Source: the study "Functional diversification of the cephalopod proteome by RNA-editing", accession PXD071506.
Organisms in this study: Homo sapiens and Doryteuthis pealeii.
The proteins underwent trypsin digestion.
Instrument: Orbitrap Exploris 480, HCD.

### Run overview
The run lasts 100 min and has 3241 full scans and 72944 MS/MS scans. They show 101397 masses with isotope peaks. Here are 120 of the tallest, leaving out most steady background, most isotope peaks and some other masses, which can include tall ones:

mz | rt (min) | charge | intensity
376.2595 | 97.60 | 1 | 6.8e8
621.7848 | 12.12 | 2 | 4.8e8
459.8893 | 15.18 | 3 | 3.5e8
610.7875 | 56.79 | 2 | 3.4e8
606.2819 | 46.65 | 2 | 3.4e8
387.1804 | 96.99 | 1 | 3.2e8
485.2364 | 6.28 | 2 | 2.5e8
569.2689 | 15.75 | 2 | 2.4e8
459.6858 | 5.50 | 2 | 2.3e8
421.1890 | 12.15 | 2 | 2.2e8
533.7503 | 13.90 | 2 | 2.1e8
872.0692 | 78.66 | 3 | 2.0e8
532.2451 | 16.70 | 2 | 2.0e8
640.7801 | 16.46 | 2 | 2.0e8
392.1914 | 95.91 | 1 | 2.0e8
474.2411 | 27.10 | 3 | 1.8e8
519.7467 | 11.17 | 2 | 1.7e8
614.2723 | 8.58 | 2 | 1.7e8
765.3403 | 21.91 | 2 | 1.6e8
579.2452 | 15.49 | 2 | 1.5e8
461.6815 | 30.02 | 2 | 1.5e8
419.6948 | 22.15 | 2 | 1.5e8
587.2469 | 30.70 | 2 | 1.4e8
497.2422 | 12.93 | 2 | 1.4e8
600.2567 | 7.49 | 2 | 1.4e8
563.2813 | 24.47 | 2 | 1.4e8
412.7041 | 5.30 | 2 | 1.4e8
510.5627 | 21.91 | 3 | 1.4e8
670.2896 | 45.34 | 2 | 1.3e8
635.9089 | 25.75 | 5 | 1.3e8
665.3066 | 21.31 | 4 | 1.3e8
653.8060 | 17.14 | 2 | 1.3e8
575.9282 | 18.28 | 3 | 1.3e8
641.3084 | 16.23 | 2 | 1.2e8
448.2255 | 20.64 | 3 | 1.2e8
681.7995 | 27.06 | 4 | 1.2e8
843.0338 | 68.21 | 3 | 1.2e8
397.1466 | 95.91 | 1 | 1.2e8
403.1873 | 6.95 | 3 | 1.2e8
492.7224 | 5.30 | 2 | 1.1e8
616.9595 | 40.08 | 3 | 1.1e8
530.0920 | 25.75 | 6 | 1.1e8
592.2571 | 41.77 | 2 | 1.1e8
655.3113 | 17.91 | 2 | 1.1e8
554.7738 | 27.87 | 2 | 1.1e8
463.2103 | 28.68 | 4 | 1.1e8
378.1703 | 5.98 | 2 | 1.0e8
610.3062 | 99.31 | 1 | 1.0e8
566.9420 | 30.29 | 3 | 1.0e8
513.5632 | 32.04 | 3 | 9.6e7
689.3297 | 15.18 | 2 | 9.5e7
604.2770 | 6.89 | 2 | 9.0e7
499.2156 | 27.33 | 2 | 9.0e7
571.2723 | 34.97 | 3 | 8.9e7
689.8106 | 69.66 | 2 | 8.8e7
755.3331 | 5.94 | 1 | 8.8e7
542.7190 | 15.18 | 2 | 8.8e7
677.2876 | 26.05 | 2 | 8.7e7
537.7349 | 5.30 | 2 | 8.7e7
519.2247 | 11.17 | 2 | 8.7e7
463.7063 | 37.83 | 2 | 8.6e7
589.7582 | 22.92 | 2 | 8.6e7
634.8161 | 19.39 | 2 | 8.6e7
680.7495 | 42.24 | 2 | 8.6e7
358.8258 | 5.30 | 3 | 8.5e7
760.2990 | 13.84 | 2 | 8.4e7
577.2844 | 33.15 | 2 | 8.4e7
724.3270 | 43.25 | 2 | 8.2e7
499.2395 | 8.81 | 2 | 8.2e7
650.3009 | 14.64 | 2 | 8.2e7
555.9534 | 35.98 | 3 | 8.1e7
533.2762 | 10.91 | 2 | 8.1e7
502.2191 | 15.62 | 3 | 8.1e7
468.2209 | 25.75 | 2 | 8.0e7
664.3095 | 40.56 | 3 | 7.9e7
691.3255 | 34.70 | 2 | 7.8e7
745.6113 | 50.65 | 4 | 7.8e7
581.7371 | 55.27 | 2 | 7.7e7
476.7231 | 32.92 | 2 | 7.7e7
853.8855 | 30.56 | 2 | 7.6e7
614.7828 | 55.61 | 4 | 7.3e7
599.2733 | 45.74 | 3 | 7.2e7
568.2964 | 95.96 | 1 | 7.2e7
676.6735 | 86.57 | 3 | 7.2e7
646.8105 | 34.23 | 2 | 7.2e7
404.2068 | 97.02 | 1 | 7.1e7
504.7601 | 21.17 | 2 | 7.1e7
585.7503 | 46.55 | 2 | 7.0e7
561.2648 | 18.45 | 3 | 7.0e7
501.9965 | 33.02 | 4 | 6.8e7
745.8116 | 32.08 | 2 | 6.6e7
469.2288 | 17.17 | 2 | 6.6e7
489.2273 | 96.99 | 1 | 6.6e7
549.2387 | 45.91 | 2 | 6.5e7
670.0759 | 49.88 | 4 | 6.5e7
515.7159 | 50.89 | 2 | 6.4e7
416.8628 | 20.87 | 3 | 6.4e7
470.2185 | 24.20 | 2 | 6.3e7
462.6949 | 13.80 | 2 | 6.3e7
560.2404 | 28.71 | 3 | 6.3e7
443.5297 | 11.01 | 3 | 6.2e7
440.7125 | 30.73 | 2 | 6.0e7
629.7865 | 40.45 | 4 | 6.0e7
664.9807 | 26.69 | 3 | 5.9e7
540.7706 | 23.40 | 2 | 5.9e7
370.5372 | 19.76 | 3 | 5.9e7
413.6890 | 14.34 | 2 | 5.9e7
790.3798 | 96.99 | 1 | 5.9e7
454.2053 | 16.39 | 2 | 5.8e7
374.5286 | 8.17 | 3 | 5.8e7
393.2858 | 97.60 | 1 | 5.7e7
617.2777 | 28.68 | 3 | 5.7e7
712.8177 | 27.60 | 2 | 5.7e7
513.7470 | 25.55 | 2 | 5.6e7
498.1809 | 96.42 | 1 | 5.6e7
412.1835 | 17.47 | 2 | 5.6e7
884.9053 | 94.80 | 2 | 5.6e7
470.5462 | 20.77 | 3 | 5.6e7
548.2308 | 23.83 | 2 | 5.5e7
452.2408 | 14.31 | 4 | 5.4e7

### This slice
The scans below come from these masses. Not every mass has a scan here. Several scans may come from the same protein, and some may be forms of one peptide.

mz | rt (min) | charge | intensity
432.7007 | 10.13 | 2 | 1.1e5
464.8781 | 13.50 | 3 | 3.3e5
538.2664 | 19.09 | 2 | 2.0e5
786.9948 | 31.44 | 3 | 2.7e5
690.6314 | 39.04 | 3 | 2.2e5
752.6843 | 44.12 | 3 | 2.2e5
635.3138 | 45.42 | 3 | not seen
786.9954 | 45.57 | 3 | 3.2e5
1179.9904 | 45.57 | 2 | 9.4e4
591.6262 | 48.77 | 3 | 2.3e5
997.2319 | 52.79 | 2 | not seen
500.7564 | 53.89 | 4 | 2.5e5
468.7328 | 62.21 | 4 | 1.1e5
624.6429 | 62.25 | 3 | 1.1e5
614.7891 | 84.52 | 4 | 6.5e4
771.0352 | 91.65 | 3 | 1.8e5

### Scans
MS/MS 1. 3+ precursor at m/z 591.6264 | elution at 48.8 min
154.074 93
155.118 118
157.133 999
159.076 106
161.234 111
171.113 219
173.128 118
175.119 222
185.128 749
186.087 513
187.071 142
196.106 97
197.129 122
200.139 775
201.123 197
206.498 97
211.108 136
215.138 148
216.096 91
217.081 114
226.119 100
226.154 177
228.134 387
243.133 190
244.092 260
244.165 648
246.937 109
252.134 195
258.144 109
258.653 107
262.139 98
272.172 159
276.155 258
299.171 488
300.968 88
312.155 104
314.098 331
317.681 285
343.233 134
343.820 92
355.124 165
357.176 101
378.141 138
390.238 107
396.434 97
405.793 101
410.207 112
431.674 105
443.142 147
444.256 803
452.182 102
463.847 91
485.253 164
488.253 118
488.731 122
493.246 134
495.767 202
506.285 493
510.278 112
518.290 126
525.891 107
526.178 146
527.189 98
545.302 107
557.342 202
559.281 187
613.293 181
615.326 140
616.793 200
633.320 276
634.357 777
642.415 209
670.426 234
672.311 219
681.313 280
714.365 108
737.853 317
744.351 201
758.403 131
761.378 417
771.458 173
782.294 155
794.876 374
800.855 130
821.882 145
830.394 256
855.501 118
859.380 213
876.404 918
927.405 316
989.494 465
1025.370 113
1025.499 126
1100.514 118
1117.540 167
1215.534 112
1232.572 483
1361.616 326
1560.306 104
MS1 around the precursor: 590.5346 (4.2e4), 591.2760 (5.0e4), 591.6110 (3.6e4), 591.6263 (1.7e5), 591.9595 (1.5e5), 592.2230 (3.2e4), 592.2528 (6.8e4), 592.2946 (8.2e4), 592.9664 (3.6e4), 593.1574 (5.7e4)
Matches:
1. IANLEDQLDQDNKEK [99%]
From: Non-muscle myosin II heavy chain (Q8SWQ7, Doryteuthis pealeii)
Peak identities:
mz,ion
157.133,a2
185.128,b2
258.144,y2-H2O
276.155,y2
299.171,b3
357.176,internal NLE
518.290,y4
559.281,y9++
616.793,y10++
633.320,y5
672.311,y11-H2O++
681.313,y11++
737.853,y12++
744.351,y6-NH3
761.378,y6
794.876,y13++
821.882,y14-NH3++
830.394,y14++
859.380,y7-NH3
876.404,y7
989.494,y8
1100.514,y9-NH3
1117.540,y9
1232.572,y10
1361.616,y11

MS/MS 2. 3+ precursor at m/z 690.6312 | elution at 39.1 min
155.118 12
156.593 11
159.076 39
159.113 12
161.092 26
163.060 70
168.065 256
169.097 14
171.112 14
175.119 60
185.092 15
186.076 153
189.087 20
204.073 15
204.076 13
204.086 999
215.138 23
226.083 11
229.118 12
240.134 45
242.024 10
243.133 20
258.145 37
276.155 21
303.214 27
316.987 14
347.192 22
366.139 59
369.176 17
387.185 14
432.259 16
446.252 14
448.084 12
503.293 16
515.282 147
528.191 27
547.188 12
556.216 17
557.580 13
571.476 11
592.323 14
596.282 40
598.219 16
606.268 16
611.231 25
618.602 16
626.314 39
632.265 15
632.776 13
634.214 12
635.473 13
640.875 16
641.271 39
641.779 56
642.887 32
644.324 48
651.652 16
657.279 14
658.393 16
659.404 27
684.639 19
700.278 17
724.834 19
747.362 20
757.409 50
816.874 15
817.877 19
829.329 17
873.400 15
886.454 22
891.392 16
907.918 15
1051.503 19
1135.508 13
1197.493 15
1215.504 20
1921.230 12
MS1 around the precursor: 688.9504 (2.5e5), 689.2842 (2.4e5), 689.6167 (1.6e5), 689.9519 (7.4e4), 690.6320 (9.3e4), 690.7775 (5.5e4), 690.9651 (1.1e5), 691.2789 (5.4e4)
Matches:
1. ASVEKEES(ph)DEEIEPAAEK [98%]
From: Non-muscle myosin II heavy chain (Q8SWQ7, Doryteuthis pealeii)
Peak identities:
mz,ion
159.076,b2
240.134,b3-H2O
258.145,b3
276.155,y2
347.192,y3
369.176,b4-H2O
387.185,b4
515.282,b5
626.314,b6-H2O
644.324,b6
757.409,y7
886.454,y8
1215.504,b11-H3PO4

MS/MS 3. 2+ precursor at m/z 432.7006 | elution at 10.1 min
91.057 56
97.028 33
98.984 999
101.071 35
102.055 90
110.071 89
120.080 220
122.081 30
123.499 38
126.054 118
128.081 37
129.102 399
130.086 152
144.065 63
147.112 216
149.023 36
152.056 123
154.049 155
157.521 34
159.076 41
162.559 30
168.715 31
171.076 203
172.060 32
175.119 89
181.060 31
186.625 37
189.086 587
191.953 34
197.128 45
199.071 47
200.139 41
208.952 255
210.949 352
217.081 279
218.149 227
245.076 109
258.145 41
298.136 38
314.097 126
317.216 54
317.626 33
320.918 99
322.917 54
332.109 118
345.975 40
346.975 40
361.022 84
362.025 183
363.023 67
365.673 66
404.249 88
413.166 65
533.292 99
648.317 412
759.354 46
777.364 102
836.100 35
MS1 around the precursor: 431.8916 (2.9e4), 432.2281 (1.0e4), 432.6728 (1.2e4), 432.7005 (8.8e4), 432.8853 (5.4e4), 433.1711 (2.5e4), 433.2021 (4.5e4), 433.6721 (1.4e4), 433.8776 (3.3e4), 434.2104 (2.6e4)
Matches:
1. SEDESVAK [99%]
From: Non-muscle myosin II heavy chain (Q8SWQ7, Doryteuthis pealeii)
Peak identities:
mz,ion
102.055,E immonium
129.102,y1-H2O
130.086,y1-NH3
147.112,y1
189.086,a2
199.071,b2-H2O
200.139,y2-H2O
217.081,b2
218.149,y2
258.145,y5-H2O++
314.097,b3-H2O
317.216,y3
332.109,b3
404.249,y4
533.292,y5
648.317,y6
759.354,y7-H2O
777.364,y7

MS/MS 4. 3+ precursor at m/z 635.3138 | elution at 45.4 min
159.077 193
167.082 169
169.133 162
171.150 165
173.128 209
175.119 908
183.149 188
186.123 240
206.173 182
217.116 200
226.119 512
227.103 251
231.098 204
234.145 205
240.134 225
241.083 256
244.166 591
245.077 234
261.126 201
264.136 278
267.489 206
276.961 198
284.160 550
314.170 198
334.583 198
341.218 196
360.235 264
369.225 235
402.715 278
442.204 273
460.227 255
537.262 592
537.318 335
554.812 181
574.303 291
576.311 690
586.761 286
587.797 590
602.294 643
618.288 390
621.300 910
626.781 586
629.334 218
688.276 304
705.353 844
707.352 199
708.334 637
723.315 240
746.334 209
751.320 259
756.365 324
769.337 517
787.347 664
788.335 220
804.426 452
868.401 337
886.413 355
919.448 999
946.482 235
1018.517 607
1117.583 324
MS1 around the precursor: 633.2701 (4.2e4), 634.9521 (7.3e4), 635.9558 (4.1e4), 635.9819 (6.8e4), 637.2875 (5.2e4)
Matches:
1. EEKGDEVVVDVEDTGKR [99%]
From: Non-muscle myosin II heavy chain (Q8SWQ7, Doryteuthis pealeii)
Peak identities:
mz,ion
175.119,y1
231.098,a2
241.083,b2-H2O
314.170,internal VVD
360.235,y3
402.715,y7++
460.227,y8++
576.311,y5
688.276,b6
705.353,y6
769.337,b7-H2O
787.347,b7
804.426,y7
868.401,b8-H2O
886.413,b8
919.448,y8
1018.517,y9
1117.583,y10

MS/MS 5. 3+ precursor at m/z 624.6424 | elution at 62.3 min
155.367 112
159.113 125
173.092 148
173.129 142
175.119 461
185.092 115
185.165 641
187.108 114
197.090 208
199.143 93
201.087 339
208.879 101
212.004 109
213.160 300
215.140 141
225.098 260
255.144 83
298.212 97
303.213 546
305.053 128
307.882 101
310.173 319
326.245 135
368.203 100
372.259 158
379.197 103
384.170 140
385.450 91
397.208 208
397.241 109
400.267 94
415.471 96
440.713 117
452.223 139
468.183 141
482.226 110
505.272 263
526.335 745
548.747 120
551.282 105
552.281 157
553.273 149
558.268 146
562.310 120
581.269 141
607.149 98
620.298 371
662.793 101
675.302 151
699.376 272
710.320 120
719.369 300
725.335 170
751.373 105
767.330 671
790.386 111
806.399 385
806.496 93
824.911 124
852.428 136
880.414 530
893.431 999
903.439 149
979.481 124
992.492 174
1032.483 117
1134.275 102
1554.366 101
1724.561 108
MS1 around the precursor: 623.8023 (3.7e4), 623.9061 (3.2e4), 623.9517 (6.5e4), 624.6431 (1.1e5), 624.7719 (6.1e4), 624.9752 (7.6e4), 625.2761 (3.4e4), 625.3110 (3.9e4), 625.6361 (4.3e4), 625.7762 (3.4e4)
Matches:
1. SHNELEGLVSSVDSDKR [99%]
From: Non-muscle myosin II heavy chain (Q8SWQ7, Doryteuthis pealeii)
Peak identities:
mz,ion
159.113,internal VS-CO
175.119,y1
185.165,internal LV-CO
187.108,internal VS
213.160,internal LV
225.098,b2
303.213,y2
384.170,b7++
440.713,b8++
468.183,b4
505.272,y4
553.273,a5
581.269,b5
620.298,y5
719.369,y6
767.330,b7
806.399,y7
880.414,b8
893.431,y8
979.481,b9
992.492,y9

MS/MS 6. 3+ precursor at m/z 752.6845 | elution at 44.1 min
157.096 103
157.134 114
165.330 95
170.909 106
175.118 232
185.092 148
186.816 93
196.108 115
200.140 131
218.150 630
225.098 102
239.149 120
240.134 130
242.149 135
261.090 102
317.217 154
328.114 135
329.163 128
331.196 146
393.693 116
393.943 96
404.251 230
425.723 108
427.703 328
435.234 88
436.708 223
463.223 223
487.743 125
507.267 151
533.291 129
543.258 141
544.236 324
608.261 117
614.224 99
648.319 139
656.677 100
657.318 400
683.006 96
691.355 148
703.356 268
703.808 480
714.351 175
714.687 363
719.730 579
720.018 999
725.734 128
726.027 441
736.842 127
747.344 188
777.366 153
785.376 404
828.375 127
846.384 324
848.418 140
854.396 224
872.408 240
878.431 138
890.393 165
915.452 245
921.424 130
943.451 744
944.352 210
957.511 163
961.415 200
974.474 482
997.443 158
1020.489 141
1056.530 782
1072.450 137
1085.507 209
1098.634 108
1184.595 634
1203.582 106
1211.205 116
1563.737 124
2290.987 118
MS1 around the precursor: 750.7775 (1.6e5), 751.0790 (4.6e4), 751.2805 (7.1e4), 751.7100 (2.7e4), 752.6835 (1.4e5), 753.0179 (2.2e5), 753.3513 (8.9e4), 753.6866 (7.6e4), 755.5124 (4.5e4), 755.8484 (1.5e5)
Compared with scan 3, the neutral mass is about 1391.65 Da heavier. Recurring here: scan 3's y2, y3, y4, y5, y6 and y7.
Matches:
1. REEELQSALQKS(ph)EDESVAK [99%]
From: Non-muscle myosin II heavy chain (Q8SWQ7, Doryteuthis pealeii)
Peak identities:
mz,ion
200.140,y2-H2O
218.150,y2
242.149,internal LQ
317.217,y3
329.163,b5++
404.251,y4
427.703,b7-H2O++
436.708,b7++
463.223,b8-H2O++
487.743,y9-H3PO4++
533.291,y5
544.236,b4
648.319,y6
657.318,b5
691.355,b12-H3PO4++
720.018,prec-H3PO4+++
777.366,y7
785.376,b6
846.384,y8-H3PO4
854.396,b7-H2O
872.408,b7
915.452,a8
921.424,y16++
943.451,b8
944.352,y8
961.415,b16-H2O++
974.474,y9-H3PO4
1056.530,b9
1072.450,y9
1184.595,b10

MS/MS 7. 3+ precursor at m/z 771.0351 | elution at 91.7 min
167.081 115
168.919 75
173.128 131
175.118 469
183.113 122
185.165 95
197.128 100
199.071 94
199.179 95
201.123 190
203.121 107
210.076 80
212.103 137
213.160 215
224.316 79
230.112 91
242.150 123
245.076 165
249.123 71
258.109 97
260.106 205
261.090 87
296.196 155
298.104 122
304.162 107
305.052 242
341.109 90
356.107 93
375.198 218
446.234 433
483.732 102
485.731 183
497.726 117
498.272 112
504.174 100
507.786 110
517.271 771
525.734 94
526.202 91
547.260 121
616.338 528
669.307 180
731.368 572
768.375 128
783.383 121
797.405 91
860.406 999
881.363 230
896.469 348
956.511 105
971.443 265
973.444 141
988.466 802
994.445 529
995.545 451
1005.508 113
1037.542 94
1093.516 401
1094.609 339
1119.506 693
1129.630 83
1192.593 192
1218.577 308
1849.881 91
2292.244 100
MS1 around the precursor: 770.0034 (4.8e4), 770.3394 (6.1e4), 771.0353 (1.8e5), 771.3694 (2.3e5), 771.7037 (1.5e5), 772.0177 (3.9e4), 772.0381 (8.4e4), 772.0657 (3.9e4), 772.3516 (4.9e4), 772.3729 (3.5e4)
Matches:
1. VKS(ph)LEDELVVMQEDVAAAER [99%]
From: Non-muscle myosin II heavy chain (Q8SWQ7, Doryteuthis pealeii)
Peak identities:
mz,ion
175.118,y1
185.165,internal LV-CO
213.160,internal LV
230.112,internal QE-CO
242.150,internal VAA
245.076,internal ED
258.109,internal QE
260.106,internal MQ
304.162,y2
375.198,y3
446.234,y4
485.731,y9-H2O++
497.726,b8++
498.272,b9-H3PO4++
504.174,internal MQED
517.271,y5
547.260,b9++
616.338,y6
731.368,y7
783.383,b7-H3PO4
860.406,y8
881.363,b7
896.469,b8-H3PO4
971.443,y9-NH3
988.466,y9
994.445,b8
995.545,b9-H3PO4
1093.516,b9
1094.609,b10-H3PO4
1119.506,y10
1192.593,b10
1218.577,y11

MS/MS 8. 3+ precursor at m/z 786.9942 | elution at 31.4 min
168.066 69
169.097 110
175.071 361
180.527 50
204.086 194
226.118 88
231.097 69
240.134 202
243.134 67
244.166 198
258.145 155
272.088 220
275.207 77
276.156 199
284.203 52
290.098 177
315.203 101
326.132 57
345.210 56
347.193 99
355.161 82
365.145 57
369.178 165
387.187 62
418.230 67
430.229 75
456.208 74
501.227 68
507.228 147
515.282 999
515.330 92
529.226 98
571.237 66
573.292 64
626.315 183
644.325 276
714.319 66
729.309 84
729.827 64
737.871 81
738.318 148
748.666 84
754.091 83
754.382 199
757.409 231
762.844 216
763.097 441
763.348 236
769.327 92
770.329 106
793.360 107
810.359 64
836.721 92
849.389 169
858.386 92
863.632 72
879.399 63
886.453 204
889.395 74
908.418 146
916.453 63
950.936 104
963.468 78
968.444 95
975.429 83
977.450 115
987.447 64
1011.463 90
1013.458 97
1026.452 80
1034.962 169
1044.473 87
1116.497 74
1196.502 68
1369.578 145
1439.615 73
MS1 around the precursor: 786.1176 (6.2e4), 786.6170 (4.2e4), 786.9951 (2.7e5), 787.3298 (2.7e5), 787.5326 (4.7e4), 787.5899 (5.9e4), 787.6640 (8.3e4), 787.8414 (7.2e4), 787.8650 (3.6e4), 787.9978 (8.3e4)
Against scan 2, the neutral mass is about 289.09 Da heavier. Recurring here: scan 2's y2, y3, y7 and y8.
Matches:
1. SSDASVEKEES(ph)DEEIEPAAEK [90%]
2. SSDAS(ph)VEKEESDEEIEPAAEK [10%]
These differ only in where the modification sits.
From: Non-muscle myosin II heavy chain (Q8SWQ7, Doryteuthis pealeii)
Peak identities (best match):
mz,ion
175.071,b2
240.134,internal PAA
258.145,y5++
272.088,b3-H2O
276.156,y2
290.098,b3
347.193,y3
369.178,internal EPAA
387.187,internal EKE
418.230,y4
515.282,y5
529.226,b6-H2O
626.315,y6-H2O
644.325,y6
757.409,y7
793.360,y14-H3PO4++
886.453,y8
950.936,y17-H3PO4++

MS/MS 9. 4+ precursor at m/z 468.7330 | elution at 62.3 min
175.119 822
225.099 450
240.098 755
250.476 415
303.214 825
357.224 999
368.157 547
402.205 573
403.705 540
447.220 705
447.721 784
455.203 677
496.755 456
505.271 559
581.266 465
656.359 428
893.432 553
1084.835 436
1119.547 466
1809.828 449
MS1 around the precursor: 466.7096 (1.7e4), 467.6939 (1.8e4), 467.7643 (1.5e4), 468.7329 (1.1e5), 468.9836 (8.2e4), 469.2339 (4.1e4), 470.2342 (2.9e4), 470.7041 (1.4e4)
The same neutral mass as scan 5, at another charge and at about the same time. Shared peaks include that scan's b2, b5, y1, y2, y4 and y8.
Matches:
1. SHNELEGLVSSVDSDKR [99%]
From: Non-muscle myosin II heavy chain (Q8SWQ7, Doryteuthis pealeii)
Peak identities:
mz,ion
175.119,y1
225.099,b2
303.214,y2
403.705,y7++
447.220,y8++
447.721,y8++ isotope
496.755,y9++
505.271,y4
581.266,b5
893.432,y8

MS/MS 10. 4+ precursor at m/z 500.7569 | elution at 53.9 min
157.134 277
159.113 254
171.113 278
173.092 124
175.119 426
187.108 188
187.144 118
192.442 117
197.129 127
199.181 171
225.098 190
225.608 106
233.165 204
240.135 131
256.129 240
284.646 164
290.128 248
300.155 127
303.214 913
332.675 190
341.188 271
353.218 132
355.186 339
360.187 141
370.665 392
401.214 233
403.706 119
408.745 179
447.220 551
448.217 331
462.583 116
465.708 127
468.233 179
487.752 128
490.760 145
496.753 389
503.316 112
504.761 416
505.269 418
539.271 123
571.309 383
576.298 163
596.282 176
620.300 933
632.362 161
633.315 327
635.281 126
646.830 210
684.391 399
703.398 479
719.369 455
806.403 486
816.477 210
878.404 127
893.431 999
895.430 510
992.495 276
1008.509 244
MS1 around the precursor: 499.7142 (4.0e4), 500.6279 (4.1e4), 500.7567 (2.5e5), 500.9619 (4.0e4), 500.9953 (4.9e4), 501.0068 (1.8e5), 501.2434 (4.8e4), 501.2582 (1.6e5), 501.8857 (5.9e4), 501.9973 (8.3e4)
Against scan 5, the neutral mass is about 128.09 Da heavier. Recurring here: scan 5's y1, y2, y4, y5, y6, y7, y8 and y9. Moved by the same mass, divided by the ion's charge: that scan's b4 to 596.282 (b5 here), b7 to 895.430 (b8 here), b7++ to 448.217 (b8++ here), b8 to 1008.509 (b9 here), b8++ to 504.761 (b9++ here).
Matches:
1. KSHNELEGLVSSVDSDKR [99%]
From: Non-muscle myosin II heavy chain (Q8SWQ7, Doryteuthis pealeii)
Peak identities:
mz,ion
159.113,internal VS-CO
171.113,internal GL
175.119,y1
187.108,internal VS
225.098,internal SH
225.608,b4-NH3++
290.128,b5-NH3++
300.155,internal LEG
303.214,y2
355.186,b6++
360.187,y6++
401.214,y3-NH3
403.706,y7++
447.220,y8++
448.217,b8++
487.752,y9-H2O++
496.753,y9++
504.761,b9++
505.269,y4
596.282,b5
620.300,y5
719.369,y6
806.403,y7
878.404,b8-NH3
893.431,y8
895.430,b8
992.495,y9
1008.509,b9

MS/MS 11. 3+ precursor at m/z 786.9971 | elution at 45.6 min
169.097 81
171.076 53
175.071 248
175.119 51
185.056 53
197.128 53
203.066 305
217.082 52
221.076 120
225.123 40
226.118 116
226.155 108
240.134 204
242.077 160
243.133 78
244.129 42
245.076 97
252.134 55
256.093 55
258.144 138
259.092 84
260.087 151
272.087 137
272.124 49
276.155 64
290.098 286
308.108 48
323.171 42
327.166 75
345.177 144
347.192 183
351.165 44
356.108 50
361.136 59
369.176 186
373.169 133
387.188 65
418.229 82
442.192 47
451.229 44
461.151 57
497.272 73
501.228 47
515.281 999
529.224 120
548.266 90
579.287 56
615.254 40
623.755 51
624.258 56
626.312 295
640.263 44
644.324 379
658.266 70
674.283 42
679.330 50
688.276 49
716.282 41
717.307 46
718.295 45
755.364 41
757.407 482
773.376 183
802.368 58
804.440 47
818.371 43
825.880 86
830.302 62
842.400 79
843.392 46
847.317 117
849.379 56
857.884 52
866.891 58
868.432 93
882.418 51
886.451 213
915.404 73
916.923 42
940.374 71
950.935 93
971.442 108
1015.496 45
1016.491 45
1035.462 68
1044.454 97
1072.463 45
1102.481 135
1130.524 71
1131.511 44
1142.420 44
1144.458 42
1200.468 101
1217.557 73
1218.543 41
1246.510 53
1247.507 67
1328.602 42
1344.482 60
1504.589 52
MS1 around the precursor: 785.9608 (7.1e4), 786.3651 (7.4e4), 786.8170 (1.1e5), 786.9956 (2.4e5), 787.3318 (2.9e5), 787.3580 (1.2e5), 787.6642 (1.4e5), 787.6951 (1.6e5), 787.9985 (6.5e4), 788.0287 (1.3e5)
The same precursor as scan 8, but 14 min later. A modification may sit on another residue here, which would move the fragments between the two sites. Shared peaks include scan 8's y2, y3, y4, y5, y5++, y6, y7 and y8.
Matches:
1. SSDAS(ph)VEKEESDEEIEPAAEK [99%]
From: Non-muscle myosin II heavy chain (Q8SWQ7, Doryteuthis pealeii)
Peak identities:
mz,ion
169.097,internal PA
175.071,b2
185.056,internal SD-H2O
203.066,internal SD
217.082,internal ES
225.123,internal EI-H2O
240.134,internal PAA
243.133,internal EI
245.076,internal DE
258.144,y5++
259.092,internal EE
272.087,b3-H2O
272.124,internal AAE
276.155,y2
290.098,b3
347.192,y3
361.136,b4
369.176,internal EPAA
387.188,internal EKE
418.229,y4
461.151,internal EESD
497.272,y5-H2O
515.281,y5
529.224,b6-H3PO4
623.755,b12-H3PO4++
624.258,b12-H3PO4++ isotope
626.312,y6-H2O
644.324,y6
658.266,b7-H3PO4
688.276,b13-H3PO4++
757.407,y7
802.368,y14++
857.884,y15-H2O++
866.891,y15++
868.432,y8-H2O
886.451,y8
915.404,b9-H3PO4
950.935,y17-H3PO4++
1015.496,y9
1016.491,y9 isotope
1044.454,b10-H3PO4
1130.524,y10
1142.420,b10
1217.557,y11
1246.510,b12-H3PO4
1247.507,b12-H3PO4 isotope
1344.482,b12
1504.589,b14-H3PO4

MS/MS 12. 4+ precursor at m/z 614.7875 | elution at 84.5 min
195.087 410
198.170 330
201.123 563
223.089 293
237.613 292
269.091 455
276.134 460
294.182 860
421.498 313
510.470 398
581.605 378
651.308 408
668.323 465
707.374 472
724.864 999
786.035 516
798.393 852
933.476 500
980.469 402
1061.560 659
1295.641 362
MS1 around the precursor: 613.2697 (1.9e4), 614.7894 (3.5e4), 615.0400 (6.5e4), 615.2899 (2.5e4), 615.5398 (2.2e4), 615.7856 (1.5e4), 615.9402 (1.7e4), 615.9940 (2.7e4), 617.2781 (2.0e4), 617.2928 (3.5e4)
Matches: no reliable match

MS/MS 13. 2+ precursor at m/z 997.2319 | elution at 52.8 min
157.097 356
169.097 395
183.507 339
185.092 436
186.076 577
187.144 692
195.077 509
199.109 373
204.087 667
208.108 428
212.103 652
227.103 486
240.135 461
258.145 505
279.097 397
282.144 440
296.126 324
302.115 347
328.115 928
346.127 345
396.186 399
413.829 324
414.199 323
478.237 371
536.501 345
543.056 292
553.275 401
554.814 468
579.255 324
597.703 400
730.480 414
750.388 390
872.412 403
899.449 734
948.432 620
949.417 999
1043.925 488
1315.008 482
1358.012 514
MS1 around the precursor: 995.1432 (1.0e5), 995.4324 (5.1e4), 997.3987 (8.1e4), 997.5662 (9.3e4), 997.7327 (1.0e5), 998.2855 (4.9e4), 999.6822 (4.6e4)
Matches: no confident match

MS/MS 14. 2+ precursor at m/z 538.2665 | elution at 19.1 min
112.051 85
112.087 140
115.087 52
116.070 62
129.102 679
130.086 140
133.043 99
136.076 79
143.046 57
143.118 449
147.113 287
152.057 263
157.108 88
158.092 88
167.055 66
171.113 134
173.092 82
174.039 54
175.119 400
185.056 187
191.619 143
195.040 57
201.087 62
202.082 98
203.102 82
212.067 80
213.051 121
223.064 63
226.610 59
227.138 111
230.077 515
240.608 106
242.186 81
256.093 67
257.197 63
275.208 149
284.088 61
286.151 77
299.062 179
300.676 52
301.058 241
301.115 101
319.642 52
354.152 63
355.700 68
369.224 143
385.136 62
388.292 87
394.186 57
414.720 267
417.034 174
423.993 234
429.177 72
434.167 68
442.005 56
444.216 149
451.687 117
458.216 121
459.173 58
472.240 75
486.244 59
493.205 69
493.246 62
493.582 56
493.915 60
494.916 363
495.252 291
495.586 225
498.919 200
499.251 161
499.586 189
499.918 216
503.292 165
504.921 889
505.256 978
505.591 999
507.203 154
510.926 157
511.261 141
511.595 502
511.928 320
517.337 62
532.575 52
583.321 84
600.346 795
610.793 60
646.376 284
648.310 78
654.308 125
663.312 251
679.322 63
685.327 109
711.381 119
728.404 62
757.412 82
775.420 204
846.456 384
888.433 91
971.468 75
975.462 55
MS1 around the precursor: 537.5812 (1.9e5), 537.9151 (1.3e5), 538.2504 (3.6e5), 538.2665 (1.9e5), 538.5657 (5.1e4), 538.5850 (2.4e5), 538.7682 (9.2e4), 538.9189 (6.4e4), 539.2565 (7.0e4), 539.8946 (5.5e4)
Matches:
1. DNAEEELKK [99%]
From: Non-muscle myosin II heavy chain (Q8SWQ7, Doryteuthis pealeii)
Peak identities:
mz,ion
129.102,y1-H2O
130.086,y1-NH3
147.113,y1
202.082,a2
212.067,b2-H2O
213.051,b2-NH3
230.077,b2
257.197,y2-H2O
275.208,y2
284.088,b3-NH3
301.115,b3
388.292,y3
472.240,y8-NH3++
517.337,y4
646.376,y5
757.412,y6-H2O
775.420,y6
846.456,y7

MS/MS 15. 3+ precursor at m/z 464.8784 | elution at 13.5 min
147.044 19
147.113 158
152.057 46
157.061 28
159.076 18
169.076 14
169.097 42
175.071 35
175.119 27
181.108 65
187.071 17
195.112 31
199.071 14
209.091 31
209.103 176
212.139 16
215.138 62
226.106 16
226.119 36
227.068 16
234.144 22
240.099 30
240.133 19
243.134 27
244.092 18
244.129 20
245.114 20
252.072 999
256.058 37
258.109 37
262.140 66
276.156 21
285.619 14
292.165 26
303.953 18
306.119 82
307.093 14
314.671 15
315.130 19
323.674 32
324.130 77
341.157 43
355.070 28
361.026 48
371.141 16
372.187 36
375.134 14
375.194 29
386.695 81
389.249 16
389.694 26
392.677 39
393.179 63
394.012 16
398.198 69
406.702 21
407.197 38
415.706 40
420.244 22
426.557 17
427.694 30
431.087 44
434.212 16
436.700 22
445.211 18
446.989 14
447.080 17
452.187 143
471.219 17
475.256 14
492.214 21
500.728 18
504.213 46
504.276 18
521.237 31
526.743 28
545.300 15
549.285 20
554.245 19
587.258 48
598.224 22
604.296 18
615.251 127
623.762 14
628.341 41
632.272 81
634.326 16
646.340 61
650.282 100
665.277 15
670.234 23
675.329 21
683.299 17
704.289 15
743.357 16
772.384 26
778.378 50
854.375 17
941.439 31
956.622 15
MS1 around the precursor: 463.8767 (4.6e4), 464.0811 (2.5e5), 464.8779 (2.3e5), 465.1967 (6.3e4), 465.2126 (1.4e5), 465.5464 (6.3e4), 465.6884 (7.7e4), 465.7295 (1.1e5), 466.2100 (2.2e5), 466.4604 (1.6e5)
Matches:
1. HADQYKEQMDK [99%]
From: Non-muscle myosin II heavy chain (Q8SWQ7, Doryteuthis pealeii)
Peak identities:
mz,ion
147.113,y1
181.108,a2
209.103,b2
244.129,y2-H2O
245.114,y2-NH3
262.140,y2
306.119,b3-H2O
315.130,internal ADQ
324.130,b3
375.134,internal QMD
389.694,y6++
393.179,y3
427.694,b7-H2O++
436.700,b7++
452.187,b4
471.219,y7++
492.214,b8-NH3++
500.728,b8++
504.213,y4-NH3
521.237,y4
526.743,y8-NH3++
587.258,a5
598.224,b5-NH3
615.251,b5
623.762,b10++
632.272,y5-H2O
650.282,y5
743.357,b6
778.378,y6
854.375,b7-H2O
941.439,y7

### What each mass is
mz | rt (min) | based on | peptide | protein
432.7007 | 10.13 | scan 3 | SEDESVAK | Non-muscle myosin II heavy chain (Q8SWQ7)
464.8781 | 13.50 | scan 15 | HADQYKEQMDK | Non-muscle myosin II heavy chain (Q8SWQ7)
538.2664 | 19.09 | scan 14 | DNAEEELKK | Non-muscle myosin II heavy chain (Q8SWQ7)
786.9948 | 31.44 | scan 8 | SSDASVEKEES(ph)DEEIEPAAEK (site uncertain) | Non-muscle myosin II heavy chain (Q8SWQ7)
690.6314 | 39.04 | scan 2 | ASVEKEES(ph)DEEIEPAAEK | Non-muscle myosin II heavy chain (Q8SWQ7)
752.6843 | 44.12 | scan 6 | REEELQSALQKS(ph)EDESVAK | Non-muscle myosin II heavy chain (Q8SWQ7)
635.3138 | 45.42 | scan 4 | EEKGDEVVVDVEDTGKR | Non-muscle myosin II heavy chain (Q8SWQ7)
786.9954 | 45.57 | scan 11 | SSDAS(ph)VEKEESDEEIEPAAEK | Non-muscle myosin II heavy chain (Q8SWQ7)
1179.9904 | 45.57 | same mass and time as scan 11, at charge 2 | SSDAS(ph)VEKEESDEEIEPAAEK | Non-muscle myosin II heavy chain (Q8SWQ7)
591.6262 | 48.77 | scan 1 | IANLEDQLDQDNKEK | Non-muscle myosin II heavy chain (Q8SWQ7)
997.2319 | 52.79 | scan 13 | unlabelled | -
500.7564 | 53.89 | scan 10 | KSHNELEGLVSSVDSDKR | Non-muscle myosin II heavy chain (Q8SWQ7)
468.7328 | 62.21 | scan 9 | SHNELEGLVSSVDSDKR | Non-muscle myosin II heavy chain (Q8SWQ7)
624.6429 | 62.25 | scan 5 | SHNELEGLVSSVDSDKR | Non-muscle myosin II heavy chain (Q8SWQ7)
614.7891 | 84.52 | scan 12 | unlabelled | -
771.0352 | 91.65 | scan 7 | VKS(ph)LEDELVVMQEDVAAAER | Non-muscle myosin II heavy chain (Q8SWQ7)

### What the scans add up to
- Scans 1, 2, 3, 4, 5, 6, 7, 8, 9, 10, 11, 14 and 15: 11 peptides of Non-muscle myosin II heavy chain (Q8SWQ7, Doryteuthis pealeii). These scans cover residues 57-73, 1089-1107, 1389-1397, 1509-1526, 1683-1702, 1824-1838, 1865-1875 and 1944-1964 of its 1964 residues.